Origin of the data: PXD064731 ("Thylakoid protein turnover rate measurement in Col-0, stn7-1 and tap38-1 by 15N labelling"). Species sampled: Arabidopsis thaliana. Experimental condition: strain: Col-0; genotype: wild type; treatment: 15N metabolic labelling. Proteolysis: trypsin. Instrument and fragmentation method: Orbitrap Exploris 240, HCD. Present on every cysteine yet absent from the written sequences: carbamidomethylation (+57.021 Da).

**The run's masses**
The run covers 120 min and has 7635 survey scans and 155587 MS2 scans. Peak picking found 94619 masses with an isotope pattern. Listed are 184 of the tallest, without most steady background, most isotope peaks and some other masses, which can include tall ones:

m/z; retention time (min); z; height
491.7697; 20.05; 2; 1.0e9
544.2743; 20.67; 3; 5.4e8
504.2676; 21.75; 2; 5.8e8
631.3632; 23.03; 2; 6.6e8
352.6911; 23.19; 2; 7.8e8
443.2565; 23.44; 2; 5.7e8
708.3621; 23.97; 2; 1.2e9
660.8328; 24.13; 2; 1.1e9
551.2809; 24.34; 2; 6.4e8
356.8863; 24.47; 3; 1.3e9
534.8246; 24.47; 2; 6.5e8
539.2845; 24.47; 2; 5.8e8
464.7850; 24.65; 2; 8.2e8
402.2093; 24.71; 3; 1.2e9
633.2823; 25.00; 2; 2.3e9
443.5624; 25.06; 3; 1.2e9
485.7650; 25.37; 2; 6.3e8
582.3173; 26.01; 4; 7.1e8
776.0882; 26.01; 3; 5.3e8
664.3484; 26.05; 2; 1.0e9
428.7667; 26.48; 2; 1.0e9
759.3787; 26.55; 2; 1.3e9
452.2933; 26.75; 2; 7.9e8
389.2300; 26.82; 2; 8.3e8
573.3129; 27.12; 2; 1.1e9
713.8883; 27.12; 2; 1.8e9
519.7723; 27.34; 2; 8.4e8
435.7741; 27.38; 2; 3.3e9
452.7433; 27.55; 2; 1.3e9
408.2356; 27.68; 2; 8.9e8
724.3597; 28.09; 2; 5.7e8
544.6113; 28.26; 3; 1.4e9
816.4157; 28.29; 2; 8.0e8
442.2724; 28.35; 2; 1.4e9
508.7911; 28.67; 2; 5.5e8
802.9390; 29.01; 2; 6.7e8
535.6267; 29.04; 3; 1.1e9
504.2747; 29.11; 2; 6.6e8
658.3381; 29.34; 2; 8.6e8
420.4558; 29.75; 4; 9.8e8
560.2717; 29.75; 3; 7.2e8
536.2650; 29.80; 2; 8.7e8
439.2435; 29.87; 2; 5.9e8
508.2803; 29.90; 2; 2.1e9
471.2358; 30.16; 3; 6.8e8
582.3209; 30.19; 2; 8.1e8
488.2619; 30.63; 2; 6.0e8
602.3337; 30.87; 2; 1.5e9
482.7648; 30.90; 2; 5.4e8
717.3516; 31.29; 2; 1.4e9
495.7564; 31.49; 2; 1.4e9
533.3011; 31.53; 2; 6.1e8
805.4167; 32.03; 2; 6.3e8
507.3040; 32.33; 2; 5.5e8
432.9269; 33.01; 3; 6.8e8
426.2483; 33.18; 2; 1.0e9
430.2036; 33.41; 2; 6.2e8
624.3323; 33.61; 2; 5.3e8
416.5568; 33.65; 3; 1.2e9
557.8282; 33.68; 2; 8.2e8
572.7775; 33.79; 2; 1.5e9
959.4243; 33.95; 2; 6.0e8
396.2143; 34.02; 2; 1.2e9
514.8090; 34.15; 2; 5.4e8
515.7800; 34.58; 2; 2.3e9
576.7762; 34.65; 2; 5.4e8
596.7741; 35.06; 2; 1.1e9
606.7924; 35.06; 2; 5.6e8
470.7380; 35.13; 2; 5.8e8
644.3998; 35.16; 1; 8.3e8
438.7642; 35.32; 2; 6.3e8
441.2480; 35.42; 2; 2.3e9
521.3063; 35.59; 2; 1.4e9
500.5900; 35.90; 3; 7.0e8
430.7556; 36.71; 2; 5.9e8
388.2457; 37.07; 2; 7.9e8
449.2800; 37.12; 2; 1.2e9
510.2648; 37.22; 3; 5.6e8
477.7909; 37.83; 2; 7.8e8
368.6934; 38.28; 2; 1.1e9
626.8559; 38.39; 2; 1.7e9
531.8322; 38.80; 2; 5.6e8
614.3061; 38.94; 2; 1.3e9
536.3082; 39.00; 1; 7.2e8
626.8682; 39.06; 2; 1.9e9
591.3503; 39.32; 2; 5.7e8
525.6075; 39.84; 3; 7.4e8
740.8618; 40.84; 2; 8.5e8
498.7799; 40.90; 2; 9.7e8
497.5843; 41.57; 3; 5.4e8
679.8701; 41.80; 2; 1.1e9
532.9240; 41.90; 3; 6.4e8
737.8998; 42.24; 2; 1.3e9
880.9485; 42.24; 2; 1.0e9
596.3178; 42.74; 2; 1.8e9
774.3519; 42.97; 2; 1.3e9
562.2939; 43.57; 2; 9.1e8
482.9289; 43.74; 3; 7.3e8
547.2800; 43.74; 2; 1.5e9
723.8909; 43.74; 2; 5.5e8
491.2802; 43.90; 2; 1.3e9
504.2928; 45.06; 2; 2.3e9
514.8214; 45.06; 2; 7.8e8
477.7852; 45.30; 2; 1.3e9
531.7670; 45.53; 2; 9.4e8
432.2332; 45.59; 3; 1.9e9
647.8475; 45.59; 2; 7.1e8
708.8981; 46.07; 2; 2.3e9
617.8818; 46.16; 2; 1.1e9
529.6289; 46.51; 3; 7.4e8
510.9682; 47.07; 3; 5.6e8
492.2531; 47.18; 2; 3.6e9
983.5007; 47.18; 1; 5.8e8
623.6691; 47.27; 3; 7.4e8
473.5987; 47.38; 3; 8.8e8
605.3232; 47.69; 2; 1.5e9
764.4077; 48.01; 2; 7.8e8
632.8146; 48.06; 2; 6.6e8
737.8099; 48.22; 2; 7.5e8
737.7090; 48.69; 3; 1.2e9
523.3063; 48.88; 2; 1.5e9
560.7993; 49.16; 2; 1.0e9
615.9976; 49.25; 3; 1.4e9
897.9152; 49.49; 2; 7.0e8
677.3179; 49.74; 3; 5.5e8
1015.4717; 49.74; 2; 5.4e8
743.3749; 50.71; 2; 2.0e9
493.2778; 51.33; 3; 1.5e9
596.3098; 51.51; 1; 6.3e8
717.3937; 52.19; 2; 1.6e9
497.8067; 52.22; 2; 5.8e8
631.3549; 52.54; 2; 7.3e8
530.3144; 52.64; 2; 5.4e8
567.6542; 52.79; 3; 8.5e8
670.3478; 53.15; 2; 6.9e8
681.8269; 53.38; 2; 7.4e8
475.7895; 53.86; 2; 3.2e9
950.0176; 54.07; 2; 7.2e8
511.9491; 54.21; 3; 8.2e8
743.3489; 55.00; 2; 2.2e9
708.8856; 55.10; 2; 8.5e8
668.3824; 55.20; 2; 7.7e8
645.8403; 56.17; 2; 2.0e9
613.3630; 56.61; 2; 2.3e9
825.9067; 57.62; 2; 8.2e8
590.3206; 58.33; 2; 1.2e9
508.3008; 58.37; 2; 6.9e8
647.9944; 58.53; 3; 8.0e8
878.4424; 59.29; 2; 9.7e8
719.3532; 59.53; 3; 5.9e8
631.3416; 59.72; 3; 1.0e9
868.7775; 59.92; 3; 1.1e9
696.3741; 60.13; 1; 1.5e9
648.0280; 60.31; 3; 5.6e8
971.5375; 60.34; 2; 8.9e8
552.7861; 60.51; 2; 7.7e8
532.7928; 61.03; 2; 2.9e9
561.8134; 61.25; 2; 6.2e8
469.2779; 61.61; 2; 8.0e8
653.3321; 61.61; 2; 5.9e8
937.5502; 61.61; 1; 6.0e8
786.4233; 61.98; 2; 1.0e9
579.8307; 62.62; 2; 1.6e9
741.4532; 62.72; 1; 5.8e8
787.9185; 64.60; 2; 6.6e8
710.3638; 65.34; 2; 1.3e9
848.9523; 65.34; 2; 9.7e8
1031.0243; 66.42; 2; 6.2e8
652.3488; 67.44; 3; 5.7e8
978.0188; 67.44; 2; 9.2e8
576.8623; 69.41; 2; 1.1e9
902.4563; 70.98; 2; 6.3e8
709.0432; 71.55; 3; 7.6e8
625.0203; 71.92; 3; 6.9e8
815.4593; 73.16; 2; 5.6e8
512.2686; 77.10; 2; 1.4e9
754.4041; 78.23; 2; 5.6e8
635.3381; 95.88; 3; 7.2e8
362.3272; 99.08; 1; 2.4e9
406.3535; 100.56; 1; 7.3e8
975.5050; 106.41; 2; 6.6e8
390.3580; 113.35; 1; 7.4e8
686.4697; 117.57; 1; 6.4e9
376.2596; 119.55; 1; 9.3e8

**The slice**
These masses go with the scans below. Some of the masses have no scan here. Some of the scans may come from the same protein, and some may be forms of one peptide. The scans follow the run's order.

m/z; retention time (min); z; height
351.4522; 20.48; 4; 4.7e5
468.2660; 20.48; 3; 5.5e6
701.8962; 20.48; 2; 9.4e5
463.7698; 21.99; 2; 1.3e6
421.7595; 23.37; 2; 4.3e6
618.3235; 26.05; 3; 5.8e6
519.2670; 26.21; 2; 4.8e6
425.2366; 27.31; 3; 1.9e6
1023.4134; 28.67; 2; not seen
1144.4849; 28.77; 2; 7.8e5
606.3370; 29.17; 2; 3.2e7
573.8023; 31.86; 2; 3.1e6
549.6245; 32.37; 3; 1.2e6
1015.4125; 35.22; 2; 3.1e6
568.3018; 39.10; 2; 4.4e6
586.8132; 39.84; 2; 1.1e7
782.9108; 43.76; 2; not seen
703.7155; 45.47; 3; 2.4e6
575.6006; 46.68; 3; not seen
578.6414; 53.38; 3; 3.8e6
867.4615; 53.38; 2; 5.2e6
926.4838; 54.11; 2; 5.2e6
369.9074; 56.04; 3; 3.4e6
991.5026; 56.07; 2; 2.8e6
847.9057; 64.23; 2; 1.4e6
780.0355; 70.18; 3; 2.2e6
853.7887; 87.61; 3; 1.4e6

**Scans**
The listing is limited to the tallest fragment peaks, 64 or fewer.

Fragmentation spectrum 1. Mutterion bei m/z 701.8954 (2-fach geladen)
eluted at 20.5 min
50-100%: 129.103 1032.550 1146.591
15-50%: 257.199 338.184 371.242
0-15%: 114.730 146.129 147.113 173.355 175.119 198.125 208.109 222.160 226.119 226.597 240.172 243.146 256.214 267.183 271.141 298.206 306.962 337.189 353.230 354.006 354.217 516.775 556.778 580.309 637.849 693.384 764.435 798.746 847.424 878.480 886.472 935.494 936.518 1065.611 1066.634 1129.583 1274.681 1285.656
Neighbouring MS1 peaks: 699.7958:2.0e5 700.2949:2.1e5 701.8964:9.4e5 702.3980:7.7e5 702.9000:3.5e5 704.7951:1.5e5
Peptide call: KKNPGNALLEYR (0.99)
Source protein: D-glycerate 3-kinase, chloroplastic (GLYK, Q944I4)
Labelled peaks: y1 175.119, b2-17 240.172, internal KN 243.146, b2 257.199, y2 338.184, b3-18 353.230, b3-17 354.217, b3 371.242, y9^2 516.775, y4 580.309, y11^2 637.849, y5 693.384, y6 764.435, y7 878.480, y8 935.494, y9 1032.550, b10 1065.611, y10-17 1129.583, y10 1146.591, y11 1274.681

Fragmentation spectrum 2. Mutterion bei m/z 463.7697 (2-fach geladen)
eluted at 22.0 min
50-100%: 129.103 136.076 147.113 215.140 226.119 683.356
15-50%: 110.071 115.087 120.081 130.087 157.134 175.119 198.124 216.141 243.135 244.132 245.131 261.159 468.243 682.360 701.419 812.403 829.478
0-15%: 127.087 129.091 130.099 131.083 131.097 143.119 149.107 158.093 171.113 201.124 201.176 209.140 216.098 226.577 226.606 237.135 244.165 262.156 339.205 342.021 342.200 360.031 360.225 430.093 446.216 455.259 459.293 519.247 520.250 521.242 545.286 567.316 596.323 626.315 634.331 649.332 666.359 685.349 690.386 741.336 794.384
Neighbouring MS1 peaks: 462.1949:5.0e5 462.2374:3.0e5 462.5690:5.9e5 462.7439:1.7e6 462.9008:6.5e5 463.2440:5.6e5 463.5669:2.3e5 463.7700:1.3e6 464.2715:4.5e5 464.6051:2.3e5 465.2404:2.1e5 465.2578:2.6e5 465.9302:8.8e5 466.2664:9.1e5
Peptide call: PQLEVVNK (0.99)
Source protein: D-glycerate 3-kinase, chloroplastic (GLYK, Q944I4)
Labelled peaks: y1-18 129.103, y1-17 130.087, y1 147.113, a2 198.124, b2 226.119, y2-17 244.132, y2 261.159, b3 339.205, y3 360.225, precursor-17^2 455.259, y4 459.293, b4 468.243, b5 567.316, y6 701.419, y7 829.478

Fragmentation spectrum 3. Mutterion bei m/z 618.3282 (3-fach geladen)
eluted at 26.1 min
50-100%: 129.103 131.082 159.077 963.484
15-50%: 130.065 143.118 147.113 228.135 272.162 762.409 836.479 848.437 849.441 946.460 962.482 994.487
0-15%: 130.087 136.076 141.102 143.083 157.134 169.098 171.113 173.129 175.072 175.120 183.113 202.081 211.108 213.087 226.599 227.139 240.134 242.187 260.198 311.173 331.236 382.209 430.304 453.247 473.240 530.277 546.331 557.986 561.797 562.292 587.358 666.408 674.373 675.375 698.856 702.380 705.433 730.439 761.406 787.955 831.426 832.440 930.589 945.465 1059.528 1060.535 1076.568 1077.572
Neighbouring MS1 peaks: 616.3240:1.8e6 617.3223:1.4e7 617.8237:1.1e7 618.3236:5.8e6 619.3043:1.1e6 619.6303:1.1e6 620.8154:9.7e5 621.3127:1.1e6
Peptide call: GLNAVTNFEINRYDVK (0.35); something else (0.65)
Source protein: AP2-like ethylene-responsive transcription factor PLT1 (PLT1, Q5YGP8) (or a close relative), if the peptide is right
Labelled peaks: y1-18 129.103, y1-17 130.087, imm. Y 136.076, a2 143.118, y1 147.113, b2 171.113, b9 946.460, b10 1059.528, b10 M+1 1060.535
Probable co-eluting peptide: SALNSSEDVALK, charge 2, m/z 617.32; its peaks: b2 159.077, y2 260.198, b3 272.162, y3 331.236, y4 430.304, y6 674.373, y7 761.406, y8 848.437, y9 962.482

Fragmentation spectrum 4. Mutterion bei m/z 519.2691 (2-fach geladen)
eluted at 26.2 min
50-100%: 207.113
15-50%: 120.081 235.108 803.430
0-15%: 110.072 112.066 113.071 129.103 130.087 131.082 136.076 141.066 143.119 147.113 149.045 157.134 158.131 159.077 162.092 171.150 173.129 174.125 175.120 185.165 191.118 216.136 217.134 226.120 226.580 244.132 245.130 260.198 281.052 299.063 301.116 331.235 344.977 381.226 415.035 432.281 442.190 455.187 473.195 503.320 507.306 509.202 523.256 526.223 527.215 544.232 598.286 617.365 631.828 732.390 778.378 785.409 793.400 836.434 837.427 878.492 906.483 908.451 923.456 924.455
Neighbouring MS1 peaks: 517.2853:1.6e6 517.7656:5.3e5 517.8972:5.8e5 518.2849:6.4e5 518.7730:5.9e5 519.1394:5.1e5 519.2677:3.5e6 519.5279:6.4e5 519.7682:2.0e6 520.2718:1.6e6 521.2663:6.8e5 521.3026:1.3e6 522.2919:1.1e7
Peptide call: SFADNATALK (0.99)
Source protein: Membrane-associated protein VIPP1, chloroplastic (VIPP1, O80796)
Labelled peaks: imm. F 120.081, y1-18 129.103, y1-17 130.087, y1 147.113, a2 207.113, internal ATA-18 226.120, b2 235.108, internal ATA 244.132, y2 260.198, internal ADN 301.116, y3 331.235, y4 432.281, y5 503.320, y6 617.365, y7 732.390, y8 803.430

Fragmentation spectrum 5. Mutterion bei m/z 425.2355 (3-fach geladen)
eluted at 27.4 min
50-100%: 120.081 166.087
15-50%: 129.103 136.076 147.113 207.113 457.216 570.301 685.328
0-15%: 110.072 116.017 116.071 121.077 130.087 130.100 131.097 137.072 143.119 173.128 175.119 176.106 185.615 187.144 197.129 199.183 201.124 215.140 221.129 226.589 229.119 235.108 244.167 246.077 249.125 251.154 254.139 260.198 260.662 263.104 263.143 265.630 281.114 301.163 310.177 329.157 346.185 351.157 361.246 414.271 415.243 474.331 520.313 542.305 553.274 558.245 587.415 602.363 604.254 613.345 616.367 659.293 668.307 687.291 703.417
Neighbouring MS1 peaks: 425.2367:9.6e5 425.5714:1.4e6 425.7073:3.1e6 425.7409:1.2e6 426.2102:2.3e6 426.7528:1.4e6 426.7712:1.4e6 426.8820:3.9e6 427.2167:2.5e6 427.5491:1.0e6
Peptide call: SRGPCEIITLK (0.90)
Source protein: Protein TIC 56, chloroplastic (TIC56, Q7Y1W1)
Labelled peaks: y1-18 129.103, y1-17 130.087, y1 147.113, y2 260.198, b3 301.163, y3 361.246, y4 474.331, b5 558.245, y5 587.415, a6 659.293, b6 687.291
Probable co-eluting peptide: RGDQLDF, charge 2, m/z 425.71; its peaks: y1 166.087, y2 281.114, b3 329.157, b4 457.216, b5 570.301, b6 685.328

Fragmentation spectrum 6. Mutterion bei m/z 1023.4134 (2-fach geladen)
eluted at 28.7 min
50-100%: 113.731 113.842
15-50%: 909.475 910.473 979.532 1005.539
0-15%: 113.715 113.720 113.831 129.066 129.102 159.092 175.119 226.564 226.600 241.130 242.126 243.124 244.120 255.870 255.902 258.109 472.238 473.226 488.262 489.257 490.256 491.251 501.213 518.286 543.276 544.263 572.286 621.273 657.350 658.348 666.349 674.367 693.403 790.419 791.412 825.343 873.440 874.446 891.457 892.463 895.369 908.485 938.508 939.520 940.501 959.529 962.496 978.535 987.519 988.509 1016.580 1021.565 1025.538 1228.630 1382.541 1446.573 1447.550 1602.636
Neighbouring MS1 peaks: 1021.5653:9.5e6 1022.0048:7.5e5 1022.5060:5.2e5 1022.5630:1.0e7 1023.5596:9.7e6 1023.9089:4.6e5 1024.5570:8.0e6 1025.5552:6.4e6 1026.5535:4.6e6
Peptide call: GAEWGVGDCSTTGM(+15.99)TDEEK (0.90)
Source protein: Uncharacterized protein (At2g03420, A0A654ET57)
Labelled peaks: b2 129.066, y1-18 129.102, imm. W 159.092, b3 258.109, b5 501.213, y5 621.273, y7 825.343, y13-64 1382.541, y15 1602.636

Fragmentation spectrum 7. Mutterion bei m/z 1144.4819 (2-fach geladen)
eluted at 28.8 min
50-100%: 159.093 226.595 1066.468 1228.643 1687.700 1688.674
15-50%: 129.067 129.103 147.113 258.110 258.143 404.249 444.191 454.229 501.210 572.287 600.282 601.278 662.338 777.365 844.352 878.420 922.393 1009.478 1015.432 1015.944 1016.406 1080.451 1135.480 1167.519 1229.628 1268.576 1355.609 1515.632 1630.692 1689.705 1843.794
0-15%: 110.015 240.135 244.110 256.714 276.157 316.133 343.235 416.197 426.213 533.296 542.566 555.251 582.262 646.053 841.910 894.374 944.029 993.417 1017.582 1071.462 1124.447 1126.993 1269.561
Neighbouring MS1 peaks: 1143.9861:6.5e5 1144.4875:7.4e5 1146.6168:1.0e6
Peptide call: GAEWGVGDCSTTGMTDEEKEK selected as M+1 (0.99)
Source protein: Uncharacterized protein (At2g03420, A0A654ET57)
Labelled peaks: b2 129.067, y1-18 129.103, y1 147.113, imm. W 159.093, internal WG 244.110, b3 258.110, y2-18 258.143, y2 276.157, internal EW 316.133, y3 404.249, a4 416.197, b4 444.191, b5 501.210, y4 533.296, a6 572.287, b6-18 582.262, b6 600.282, y5 662.338, y6 777.365, y15^2 844.352, y7 878.420, y17^2 922.393, y18^2 1015.432, y9 1066.468, precursor-17^2 1135.480, y10 1167.519, y11 1268.576, y12 1355.609, y13 1515.632, y15 1687.700, y17 1843.794

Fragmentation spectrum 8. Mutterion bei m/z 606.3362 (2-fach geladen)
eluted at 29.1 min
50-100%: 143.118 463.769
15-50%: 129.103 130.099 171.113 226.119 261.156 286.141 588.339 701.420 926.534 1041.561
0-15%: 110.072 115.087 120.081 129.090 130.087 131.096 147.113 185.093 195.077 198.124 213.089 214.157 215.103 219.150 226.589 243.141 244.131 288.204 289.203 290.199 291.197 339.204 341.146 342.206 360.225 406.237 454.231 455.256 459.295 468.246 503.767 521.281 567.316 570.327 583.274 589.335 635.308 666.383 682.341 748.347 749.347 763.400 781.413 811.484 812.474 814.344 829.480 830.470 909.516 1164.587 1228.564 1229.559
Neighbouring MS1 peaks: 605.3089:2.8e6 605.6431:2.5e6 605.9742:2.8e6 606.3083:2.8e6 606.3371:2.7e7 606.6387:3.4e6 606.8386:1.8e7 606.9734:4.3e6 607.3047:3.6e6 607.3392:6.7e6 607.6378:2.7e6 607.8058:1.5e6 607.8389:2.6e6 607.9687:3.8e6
Relative to scan 2, the neutral mass is about 285.13 Da heavier. Recurring here: scan 2's y1, y2, y3, y4, y6 and y7.
Peptide call: AVDPQLEVVNK (0.99)
Source protein: D-glycerate 3-kinase, chloroplastic (GLYK, Q944I4)
Labelled peaks: y1-18 129.103, y1-17 130.087, a2 143.118, y1 147.113, b2 171.113, internal DP-28 185.093, internal PQ-28 198.124, internal DP 213.089, internal VD 215.103, internal PQ 226.119, y2-17 244.131, y2 261.156, b3 286.141, internal PQL 339.204, internal DPQ 341.146, y6-18^2 342.206, y3 360.225, y7-18^2 406.237, internal DPQL 454.231, y8-17^2 455.256, y4 459.295, y8^2 463.769, internal PQLE 468.246, y9^2 521.281, internal PQLEV 567.316, y5-18 570.327, y5 588.339, internal PQLEVV 666.383, y6 701.420, y7 829.480, y8 926.534, y9 1041.561

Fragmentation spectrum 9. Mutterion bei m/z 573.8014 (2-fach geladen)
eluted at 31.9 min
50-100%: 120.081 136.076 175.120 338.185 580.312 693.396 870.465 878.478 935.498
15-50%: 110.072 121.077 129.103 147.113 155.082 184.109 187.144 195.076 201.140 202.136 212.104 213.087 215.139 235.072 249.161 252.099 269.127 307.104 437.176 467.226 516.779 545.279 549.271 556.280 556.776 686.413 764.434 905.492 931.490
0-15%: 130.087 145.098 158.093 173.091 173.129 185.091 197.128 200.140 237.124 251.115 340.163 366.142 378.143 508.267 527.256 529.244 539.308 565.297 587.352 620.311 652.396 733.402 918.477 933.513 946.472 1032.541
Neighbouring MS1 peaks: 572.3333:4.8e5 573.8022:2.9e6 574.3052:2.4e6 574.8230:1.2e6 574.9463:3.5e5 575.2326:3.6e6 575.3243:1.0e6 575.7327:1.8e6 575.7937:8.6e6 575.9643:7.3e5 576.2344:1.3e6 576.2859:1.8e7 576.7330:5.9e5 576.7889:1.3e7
Relative to scan 1, this peptide measures about 256.19 Da lighter. The peaks in common include that scan's y1, y2, y4, y5, y6, y7, y8 and y9^2.
Peptide call: NPGNALLEYR (0.99)
Source protein: D-glycerate 3-kinase, chloroplastic (GLYK, Q944I4)
Labelled peaks: imm. Y 136.076, internal PG 155.082, y1-17 158.093, y1 175.120, a2 184.109, b2-17 195.076, b2 212.104, b3-18 251.115, b3-17 252.099, b3 269.127, y2 338.185, internal PGNA 340.163, b4-17 366.142, b5-17 437.176, y3 467.226, y9-17^2 508.267, y9^2 516.779, y4 580.312, y5 693.396, y6 764.434, y7 878.478, y8-17 918.477, y8 935.498

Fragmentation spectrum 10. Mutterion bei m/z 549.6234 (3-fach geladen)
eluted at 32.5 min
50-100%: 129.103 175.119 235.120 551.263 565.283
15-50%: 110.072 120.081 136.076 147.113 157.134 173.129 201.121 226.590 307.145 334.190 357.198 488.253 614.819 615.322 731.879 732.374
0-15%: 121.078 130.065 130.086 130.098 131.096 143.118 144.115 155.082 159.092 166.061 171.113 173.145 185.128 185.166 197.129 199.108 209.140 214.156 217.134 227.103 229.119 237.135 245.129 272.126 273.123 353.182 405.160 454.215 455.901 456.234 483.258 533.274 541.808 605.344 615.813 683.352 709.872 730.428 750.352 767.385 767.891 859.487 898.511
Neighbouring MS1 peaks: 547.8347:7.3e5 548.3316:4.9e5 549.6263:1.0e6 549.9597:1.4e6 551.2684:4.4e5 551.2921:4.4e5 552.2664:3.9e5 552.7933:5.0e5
Peptide call: AIPHVPGFDGRPMPR (0.99)
Source protein: Protein TIC 56, chloroplastic (TIC56, Q7Y1W1)
Labelled peaks: imm. H 110.072, imm. F 120.081, a2 157.134, y1 175.119, b2 185.128, b4-18^2 201.121, internal PHV 334.190, y6^2 357.198, y12^3 455.901, y12^3 M+1 456.234, y8^2 488.253, y10^2 565.283, y11^2 614.819, y11^2 M+1 615.322, y12^2 683.352, y13^2 731.879

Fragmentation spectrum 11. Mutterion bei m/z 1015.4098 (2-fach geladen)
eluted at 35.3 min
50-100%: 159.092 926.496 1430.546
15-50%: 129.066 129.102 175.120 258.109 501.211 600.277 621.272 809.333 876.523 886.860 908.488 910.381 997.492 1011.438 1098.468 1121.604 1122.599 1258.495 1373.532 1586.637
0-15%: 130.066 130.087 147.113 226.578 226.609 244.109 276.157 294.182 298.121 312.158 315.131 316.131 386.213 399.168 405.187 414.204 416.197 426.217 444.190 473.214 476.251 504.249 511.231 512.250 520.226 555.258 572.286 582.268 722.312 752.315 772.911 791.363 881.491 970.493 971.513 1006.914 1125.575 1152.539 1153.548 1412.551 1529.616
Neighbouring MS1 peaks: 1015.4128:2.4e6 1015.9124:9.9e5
Relative to scan 6, this peptide measures about 16.01 Da lighter. Shared peaks include that scan's b2, b3, b5 and y5. Moved by the same mass: scan 6's y7 to 809.333, y15 to 1586.637.
Peptide call: GAEWGVGDCSTTGMTDEEK (0.99)
Source protein: Uncharacterized protein (At2g03420, A0A654ET57)
Labelled peaks: b2 129.066, y1-18 129.102, y1-17 130.087, y1 147.113, imm. W 159.092, internal WG 244.109, b3 258.109, y2 276.157, internal EW-18 298.121, internal EW 316.131, a4 416.197, b4 444.190, a5 473.214, b5 501.211, y4 520.226, a6 572.286, b6-18 582.268, b6 600.277, y5 621.272, y6 752.315, y7 809.333, y16^2 886.860, y8 910.381, y9 1011.438, y10 1098.468, y11 1258.495, y12 1373.532, y13 1430.546, y14 1529.616, y15 1586.637

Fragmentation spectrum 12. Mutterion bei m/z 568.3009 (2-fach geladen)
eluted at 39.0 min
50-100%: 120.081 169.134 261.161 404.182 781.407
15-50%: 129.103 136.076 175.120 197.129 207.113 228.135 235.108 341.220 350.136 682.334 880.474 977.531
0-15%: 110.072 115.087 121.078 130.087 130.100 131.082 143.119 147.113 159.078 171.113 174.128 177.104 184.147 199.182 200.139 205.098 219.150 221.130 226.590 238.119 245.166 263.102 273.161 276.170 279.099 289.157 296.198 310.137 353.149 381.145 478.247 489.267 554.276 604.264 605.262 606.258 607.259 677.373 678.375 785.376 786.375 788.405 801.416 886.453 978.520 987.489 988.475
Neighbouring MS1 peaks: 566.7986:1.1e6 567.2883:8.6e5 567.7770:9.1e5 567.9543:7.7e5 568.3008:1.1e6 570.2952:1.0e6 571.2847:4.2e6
Peptide call: ASPVVQFMTR (0.99)
Source protein: Protein TIC 56, chloroplastic (TIC56, Q7Y1W1)
Labelled peaks: imm. F 120.081, a2 131.082, b2 159.078, y1 175.120, a3 228.135, b3-18 238.119, y2 276.170, internal PVV 296.198, y8^2 489.267, y4 554.276, y5 682.334, y6 781.407, y7 880.474, y8 977.531

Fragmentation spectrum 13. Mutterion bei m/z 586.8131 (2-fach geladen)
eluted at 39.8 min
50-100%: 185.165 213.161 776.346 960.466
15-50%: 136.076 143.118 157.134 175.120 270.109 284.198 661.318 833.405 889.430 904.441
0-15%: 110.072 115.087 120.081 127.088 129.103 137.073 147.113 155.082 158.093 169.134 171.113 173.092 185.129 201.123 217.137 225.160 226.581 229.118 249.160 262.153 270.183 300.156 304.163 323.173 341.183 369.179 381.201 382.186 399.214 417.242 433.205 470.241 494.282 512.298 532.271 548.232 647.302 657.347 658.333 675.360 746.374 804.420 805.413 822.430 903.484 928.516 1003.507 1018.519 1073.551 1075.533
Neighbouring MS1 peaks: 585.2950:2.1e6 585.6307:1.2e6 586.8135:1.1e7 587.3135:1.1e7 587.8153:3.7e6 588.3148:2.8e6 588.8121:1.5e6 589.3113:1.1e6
Peptide call: VLAIDIDEER (0.99)
Source protein: D-glycerate 3-kinase, chloroplastic (GLYK, Q944I4)
Labelled peaks: internal LA-28 157.134, y1-17 158.093, y1 175.120, internal LA 185.129, a2 185.165, internal ID-28 201.123, b2 213.161, internal ID 229.118, b3 284.198, internal AID 300.156, y2 304.163, y3 433.205, y4 548.232, y5 661.318, y6 776.346, y7 889.430, y8 960.466, y9 1073.551
Probable co-eluting peptide: GLVASVDDLER, charge 2, m/z 587.31; its peaks: b2 171.113, b3 270.183, y4 532.271, y5 647.302, y6 746.374, y7 833.405, y8 904.441, y9 1003.507

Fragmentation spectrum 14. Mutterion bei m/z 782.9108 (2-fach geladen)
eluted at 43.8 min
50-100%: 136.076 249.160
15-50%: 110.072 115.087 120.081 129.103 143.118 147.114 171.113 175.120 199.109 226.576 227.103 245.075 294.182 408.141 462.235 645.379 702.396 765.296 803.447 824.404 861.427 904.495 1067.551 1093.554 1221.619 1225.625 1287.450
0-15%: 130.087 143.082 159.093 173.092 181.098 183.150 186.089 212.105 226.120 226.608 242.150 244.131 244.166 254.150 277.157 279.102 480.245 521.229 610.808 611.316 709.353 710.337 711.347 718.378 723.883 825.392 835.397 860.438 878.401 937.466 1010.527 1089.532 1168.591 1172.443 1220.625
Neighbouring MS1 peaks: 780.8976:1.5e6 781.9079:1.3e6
Peptide call: EPLGTYTTGPPYIR (0.99)
Source protein: Protein TIC 56, chloroplastic (TIC56, Q7Y1W1)
Labelled peaks: imm. Y 136.076, y1 175.120, a2 199.109, b2 227.103, b5-18 480.245, y5 645.379, y6 702.396, y13^2 718.378, y7 803.447, y8 904.495, y9 1067.551, y10 1168.591, y11 1225.625

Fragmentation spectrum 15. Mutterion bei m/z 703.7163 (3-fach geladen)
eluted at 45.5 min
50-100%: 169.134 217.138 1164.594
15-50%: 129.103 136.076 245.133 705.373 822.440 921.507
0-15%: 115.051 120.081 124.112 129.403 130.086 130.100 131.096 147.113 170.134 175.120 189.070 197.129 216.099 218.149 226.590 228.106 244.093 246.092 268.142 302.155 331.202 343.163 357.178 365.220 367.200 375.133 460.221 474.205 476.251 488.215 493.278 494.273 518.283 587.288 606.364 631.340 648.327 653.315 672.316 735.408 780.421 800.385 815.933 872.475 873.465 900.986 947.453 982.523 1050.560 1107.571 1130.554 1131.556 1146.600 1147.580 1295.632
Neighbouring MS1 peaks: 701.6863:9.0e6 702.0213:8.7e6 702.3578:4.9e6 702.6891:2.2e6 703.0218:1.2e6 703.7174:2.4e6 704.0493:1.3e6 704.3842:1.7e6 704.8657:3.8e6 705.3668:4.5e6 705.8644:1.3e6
Peptide call: (-17.03)-QRPYPPGRPIDVAQAIGYK (0.60); something else (0.40)
Source protein: Protein TIC 56, chloroplastic (TIC56, Q7Y1W1), if the peptide is right
Labelled peaks: y1-18 129.103, y1-17 130.086, imm. Y 136.076, y1 147.113, b2 268.142, y3 367.200, y17^2 921.507

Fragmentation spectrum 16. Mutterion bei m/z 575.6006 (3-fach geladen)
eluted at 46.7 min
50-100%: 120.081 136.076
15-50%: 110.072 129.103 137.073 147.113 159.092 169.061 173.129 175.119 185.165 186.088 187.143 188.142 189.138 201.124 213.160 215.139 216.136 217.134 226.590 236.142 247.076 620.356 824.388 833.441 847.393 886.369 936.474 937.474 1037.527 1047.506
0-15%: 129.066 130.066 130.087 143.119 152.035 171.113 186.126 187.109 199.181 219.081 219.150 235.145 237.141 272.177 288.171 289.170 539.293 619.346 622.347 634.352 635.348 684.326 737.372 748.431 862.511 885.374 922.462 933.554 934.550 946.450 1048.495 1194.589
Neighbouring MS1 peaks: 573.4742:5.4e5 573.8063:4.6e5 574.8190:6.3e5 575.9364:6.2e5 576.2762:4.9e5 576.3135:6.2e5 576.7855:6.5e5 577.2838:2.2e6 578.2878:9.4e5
Peptide call: GQDMVFTVYGEHWR (0.99)
Source protein: Trans-cinnamate 4-monooxygenase (CYP73A5, P92994)
Labelled peaks: imm. H 110.072, imm. F 120.081, imm. Y 136.076, imm. W 159.092, b2-17 169.061, y1 175.119, b2 186.088, y5 684.326, y6 847.393, y7 946.450, y8 1047.506, y9 1194.589

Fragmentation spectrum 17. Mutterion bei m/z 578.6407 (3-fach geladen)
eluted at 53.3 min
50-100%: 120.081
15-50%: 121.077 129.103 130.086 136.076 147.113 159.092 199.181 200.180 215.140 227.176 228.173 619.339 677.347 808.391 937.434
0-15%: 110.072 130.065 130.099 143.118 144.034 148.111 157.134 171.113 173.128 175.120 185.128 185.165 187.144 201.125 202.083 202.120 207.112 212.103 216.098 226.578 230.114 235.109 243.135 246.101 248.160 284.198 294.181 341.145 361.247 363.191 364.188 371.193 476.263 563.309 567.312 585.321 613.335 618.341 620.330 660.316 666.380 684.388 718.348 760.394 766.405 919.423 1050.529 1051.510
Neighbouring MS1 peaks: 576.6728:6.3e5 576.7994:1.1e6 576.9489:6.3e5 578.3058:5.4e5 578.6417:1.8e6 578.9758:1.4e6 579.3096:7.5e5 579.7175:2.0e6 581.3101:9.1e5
Peptide call: ILEQTVIEMNSDLTK (0.99)
Source protein: Membrane-associated protein VIPP1, chloroplastic (VIPP1, O80796)
Labelled peaks: y1-18 129.103, y1-17 130.086, y1 147.113, a2 199.181, b2 227.176, y2 248.160, y3 361.247, internal LEQ 371.193, y4 476.263, y5 563.309, b5-18 567.312, b5 585.321, y6-17 660.316, b6-18 666.380, y6 677.347, b6 684.388, y7 808.391, y8-18 919.423, y8 937.434, y9 1050.529

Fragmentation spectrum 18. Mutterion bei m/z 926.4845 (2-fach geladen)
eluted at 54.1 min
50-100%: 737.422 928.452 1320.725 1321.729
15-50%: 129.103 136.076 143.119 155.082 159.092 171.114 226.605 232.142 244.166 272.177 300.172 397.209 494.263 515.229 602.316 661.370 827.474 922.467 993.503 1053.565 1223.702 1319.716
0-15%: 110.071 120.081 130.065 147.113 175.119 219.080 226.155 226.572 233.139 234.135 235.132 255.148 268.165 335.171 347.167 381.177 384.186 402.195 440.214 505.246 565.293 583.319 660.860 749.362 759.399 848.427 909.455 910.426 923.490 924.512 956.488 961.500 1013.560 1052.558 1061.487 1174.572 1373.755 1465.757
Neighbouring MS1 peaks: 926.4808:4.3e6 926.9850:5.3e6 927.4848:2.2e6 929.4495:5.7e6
Peptide call: GLMSGSPGIESVPGPELPK (0.90)
Source protein: Uncharacterized protein (At2g03420, A0A654ET57)
Labelled peaks: y1-18 129.103, a2 143.119, y1 147.113, b2 171.114, y2-18 226.155, y2 244.166, internal PGI 268.165, internal PGPE 381.177, internal PGIE 397.209, internal PGPEL 494.263, b6-18 515.229, y11^2 583.319, y7 737.422, y10 1052.558, y13 1319.716

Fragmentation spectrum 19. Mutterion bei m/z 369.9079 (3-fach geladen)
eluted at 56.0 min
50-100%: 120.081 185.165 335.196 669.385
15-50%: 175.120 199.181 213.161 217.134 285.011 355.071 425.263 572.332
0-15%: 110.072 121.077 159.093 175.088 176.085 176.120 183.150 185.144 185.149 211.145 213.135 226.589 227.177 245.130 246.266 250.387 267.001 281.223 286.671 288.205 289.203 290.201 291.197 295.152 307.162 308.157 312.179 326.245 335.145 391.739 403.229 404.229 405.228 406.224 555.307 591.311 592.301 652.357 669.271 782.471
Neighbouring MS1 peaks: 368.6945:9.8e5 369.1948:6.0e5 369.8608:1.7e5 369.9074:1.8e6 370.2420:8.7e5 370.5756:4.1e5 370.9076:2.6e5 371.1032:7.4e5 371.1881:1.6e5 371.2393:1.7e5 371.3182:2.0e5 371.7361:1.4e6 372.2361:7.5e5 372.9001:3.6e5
Peptide call: IVLLPFLHR (0.99)
Source protein: Uncharacterized protein (C24_LOCUS16211, A0A5S9XMB3)
Labelled peaks: imm. H 110.072, imm. F 120.081, y1 175.120, internal LP-28 183.150, a2 185.165, internal LL-28 199.181, internal LP 211.145, y3^2 213.135, b2 213.161, internal PF-28 217.134, internal LL 227.177, internal PF 245.130, y4^2 286.671, y2-17 295.152, y2 312.179, b3 326.245, y5^2 335.196, y6^2 391.739, y3 425.263, y4-17 555.307, y4 572.332, y5-17 652.357, y5 669.385, y6 782.471

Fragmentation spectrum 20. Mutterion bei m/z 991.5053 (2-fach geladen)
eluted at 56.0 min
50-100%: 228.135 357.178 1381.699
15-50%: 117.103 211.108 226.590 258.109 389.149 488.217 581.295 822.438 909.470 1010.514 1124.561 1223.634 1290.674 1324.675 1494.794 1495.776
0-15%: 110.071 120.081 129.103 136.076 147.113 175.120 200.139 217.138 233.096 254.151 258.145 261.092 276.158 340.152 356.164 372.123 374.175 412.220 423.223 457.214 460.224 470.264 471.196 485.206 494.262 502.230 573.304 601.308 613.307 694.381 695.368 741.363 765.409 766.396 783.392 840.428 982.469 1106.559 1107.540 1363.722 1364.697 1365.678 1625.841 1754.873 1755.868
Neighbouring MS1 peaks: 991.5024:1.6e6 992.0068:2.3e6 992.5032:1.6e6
Peptide call: VQEMIGTVNTSGALSAFEK (0.99)
Source protein: Membrane-associated protein VIPP1, chloroplastic (VIPP1, O80796)
Labelled peaks: imm. F 120.081, y1-18 129.103, y1 147.113, a2 200.139, b2-17 211.108, b2 228.135, internal EM-28 233.096, internal QE 258.109, y2-18 258.145, internal EM 261.092, y2 276.158, b3-17 340.152, internal EMI-18 356.164, b3 357.178, internal EMI 374.175, internal QEM 389.149, y3 423.223, a4 460.224, b4-17 471.196, b4 488.217, y4 494.262, a5 573.304, y5 581.295, b5 601.308, y6 694.381, b7-18 741.363, y7 765.409, y8 822.438, b8-18 840.428, y9 909.470, y10 1010.514, y11-18 1106.559, y11-17 1107.540, y11 1124.561, y12 1223.634, y13 1324.675, y14 1381.699, y15 1494.794, y16 1625.841, y17 1754.873, y17 M+1 1755.868

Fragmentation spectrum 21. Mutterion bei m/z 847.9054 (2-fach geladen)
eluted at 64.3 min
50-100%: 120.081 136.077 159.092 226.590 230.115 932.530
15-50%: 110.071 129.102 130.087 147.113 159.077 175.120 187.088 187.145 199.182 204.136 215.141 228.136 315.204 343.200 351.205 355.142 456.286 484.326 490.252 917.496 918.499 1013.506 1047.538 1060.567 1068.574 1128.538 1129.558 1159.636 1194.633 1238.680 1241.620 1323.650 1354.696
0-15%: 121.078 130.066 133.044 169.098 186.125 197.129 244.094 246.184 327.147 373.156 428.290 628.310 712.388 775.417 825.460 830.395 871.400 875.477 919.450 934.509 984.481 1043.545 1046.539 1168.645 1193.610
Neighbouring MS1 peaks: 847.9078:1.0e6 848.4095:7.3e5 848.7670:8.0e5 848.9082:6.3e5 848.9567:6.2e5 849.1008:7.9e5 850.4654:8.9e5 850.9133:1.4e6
Peptide call: EGWEFEAASVVEDVK (0.99)
Source protein: Trans-cinnamate 4-monooxygenase (CYP73A5, P92994)
Labelled peaks: imm. F 120.081, y1-18 129.102, y1-17 130.087, y1 147.113, a2 159.077, imm. W 159.092, internal AAS 230.115, y2 246.184, y3-18 343.200, b3-18 355.142, b3 373.156, y4 490.252, y7 775.417, y9 917.496, y9 M+1 918.499, y10 1046.539, y10 M+1 1047.538, y11 1193.610

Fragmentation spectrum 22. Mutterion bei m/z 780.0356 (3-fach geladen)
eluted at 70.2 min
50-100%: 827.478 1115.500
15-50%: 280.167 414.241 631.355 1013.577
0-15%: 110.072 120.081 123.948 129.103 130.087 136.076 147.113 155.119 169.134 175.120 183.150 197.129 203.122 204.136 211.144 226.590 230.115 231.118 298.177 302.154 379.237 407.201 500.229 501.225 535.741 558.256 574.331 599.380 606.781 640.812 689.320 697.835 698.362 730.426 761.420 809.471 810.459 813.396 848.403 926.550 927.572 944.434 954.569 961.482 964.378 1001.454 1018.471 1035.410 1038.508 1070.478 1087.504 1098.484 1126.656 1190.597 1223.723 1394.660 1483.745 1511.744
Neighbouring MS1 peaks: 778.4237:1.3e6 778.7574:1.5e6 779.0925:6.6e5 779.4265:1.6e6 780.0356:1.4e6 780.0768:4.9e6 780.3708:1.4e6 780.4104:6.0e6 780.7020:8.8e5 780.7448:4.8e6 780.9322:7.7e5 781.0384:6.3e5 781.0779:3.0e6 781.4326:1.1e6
Peptide call: VMAMESEADALTQIGTDELEGK (0.90)
Source protein: Membrane-associated protein VIPP1, chloroplastic (VIPP1, O80796)
Labelled peaks: y1-18 129.103, y1-17 130.087, y1 147.113, a2 203.122, y2 204.136, b2 231.118, b3 302.154, y8 848.403, y18-18^2 944.434, y9 961.482, b9 964.378, b10 1035.410, y11 1190.597

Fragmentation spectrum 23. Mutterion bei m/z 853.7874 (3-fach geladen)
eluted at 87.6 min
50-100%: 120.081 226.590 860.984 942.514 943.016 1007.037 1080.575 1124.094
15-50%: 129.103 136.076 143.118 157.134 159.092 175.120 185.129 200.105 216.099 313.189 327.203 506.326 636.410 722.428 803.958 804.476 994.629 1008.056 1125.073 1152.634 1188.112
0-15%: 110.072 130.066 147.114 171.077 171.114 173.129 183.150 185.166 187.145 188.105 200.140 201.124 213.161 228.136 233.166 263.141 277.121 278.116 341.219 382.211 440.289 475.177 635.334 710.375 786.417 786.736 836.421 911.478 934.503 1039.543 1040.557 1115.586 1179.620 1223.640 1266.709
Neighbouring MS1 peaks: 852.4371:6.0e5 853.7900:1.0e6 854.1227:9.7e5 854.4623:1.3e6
Peptide call: LAQSFEYNYGDFIPILRPFLR (0.99)
Source protein: Trans-cinnamate 4-monooxygenase (CYP73A5, P92994)
Labelled peaks: imm. F 120.081, imm. Y 136.076, a2 157.134, y1 175.120, b2 185.129, internal QS-28 188.105, internal AQ 200.105, internal QS 216.099, internal FE 277.121, internal YN 278.116, b3 313.189, b4-18 382.211, y8^2 506.326, y10^2 636.410, y12^2 722.428, y13^2 803.958, y14^2 860.984, y15^2 942.514, y15^2 M+1 943.016, y8-17 994.629, y16^2 1007.037, y17^2 1080.575, y18-17^2 1115.586, y18^2 1124.094, y19-17^2 1179.620, y19^2 1188.112, y20^2 1223.640

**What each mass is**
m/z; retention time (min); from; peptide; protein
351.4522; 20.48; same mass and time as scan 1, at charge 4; KKNPGNALLEYR; GLYK
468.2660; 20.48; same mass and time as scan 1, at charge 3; KKNPGNALLEYR; GLYK
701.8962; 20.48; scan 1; KKNPGNALLEYR; GLYK
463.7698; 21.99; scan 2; PQLEVVNK; GLYK
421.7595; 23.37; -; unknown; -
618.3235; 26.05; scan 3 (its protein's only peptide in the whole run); GLNAVTNFEINRYDVK (only a guess); PLT1 (or a close relative), if the peptide is right (rests on one peptide)
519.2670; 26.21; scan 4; SFADNATALK; VIPP1
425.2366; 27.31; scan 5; SRGPCEIITLK; TIC56
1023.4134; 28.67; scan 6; GAEWGVGDCSTTGM(+15.99)TDEEK; Uncharacterized protein (A0A654ET57)
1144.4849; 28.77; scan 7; GAEWGVGDCSTTGMTDEEKEK selected as M+1; Uncharacterized protein (A0A654ET57)
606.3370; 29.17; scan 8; AVDPQLEVVNK; GLYK
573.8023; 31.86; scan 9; NPGNALLEYR; GLYK
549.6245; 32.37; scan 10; AIPHVPGFDGRPMPR; TIC56
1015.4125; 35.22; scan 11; GAEWGVGDCSTTGMTDEEK; Uncharacterized protein (A0A654ET57)
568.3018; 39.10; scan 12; ASPVVQFMTR; TIC56
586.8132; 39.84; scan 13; VLAIDIDEER; GLYK
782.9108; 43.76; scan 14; EPLGTYTTGPPYIR; TIC56
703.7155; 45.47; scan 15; (-17.03)-QRPYPPGRPIDVAQAIGYK (uncertain); TIC56, if the peptide is right
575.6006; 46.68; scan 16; GQDMVFTVYGEHWR; CYP73A5
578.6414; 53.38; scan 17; ILEQTVIEMNSDLTK; VIPP1
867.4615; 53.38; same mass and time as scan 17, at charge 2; ILEQTVIEMNSDLTK; VIPP1
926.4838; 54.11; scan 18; GLMSGSPGIESVPGPELPK; Uncharacterized protein (A0A654ET57)
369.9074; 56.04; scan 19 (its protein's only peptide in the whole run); IVLLPFLHR; Uncharacterized protein (A0A5S9XMB3) (rests on one peptide)
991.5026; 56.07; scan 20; VQEMIGTVNTSGALSAFEK; VIPP1
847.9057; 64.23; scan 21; EGWEFEAASVVEDVK; CYP73A5
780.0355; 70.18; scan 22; VMAMESEADALTQIGTDELEGK; VIPP1
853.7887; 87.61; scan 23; LAQSFEYNYGDFIPILRPFLR; CYP73A5

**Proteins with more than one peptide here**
- Scans 1, 2, 8, 9 and 13: 5 peptides of D-glycerate 3-kinase, chloroplastic (GLYK, Q944I4). These scans cover residues 259-270, 349-359 and 441-450 of its 456 residues.
- Scans 4, 17, 20 and 22: 4 peptides of Membrane-associated protein VIPP1, chloroplastic (VIPP1, O80796). These scans cover residues 99-113, 167-176, 223-241 and 246-267 of its 330 residues.
- Scans 5, 10, 12 and 14: 4 peptides of Protein TIC 56, chloroplastic (TIC56, Q7Y1W1). These scans cover residues 123-132, 162-176, 248-258 and 426-439 of its 527 residues. Scan 15 may belong here too.
- Scans 6, 7, 11 and 18: 3 peptides of Uncharacterized protein (At2g03420, A0A654ET57). These scans cover residues 66-84 and 138-158 of its 170 residues.
- Scans 16, 21 and 23: 3 peptides of Trans-cinnamate 4-monooxygenase (CYP73A5, P92994). These scans cover residues 114-127, 148-162 and 216-236 of its 505 residues.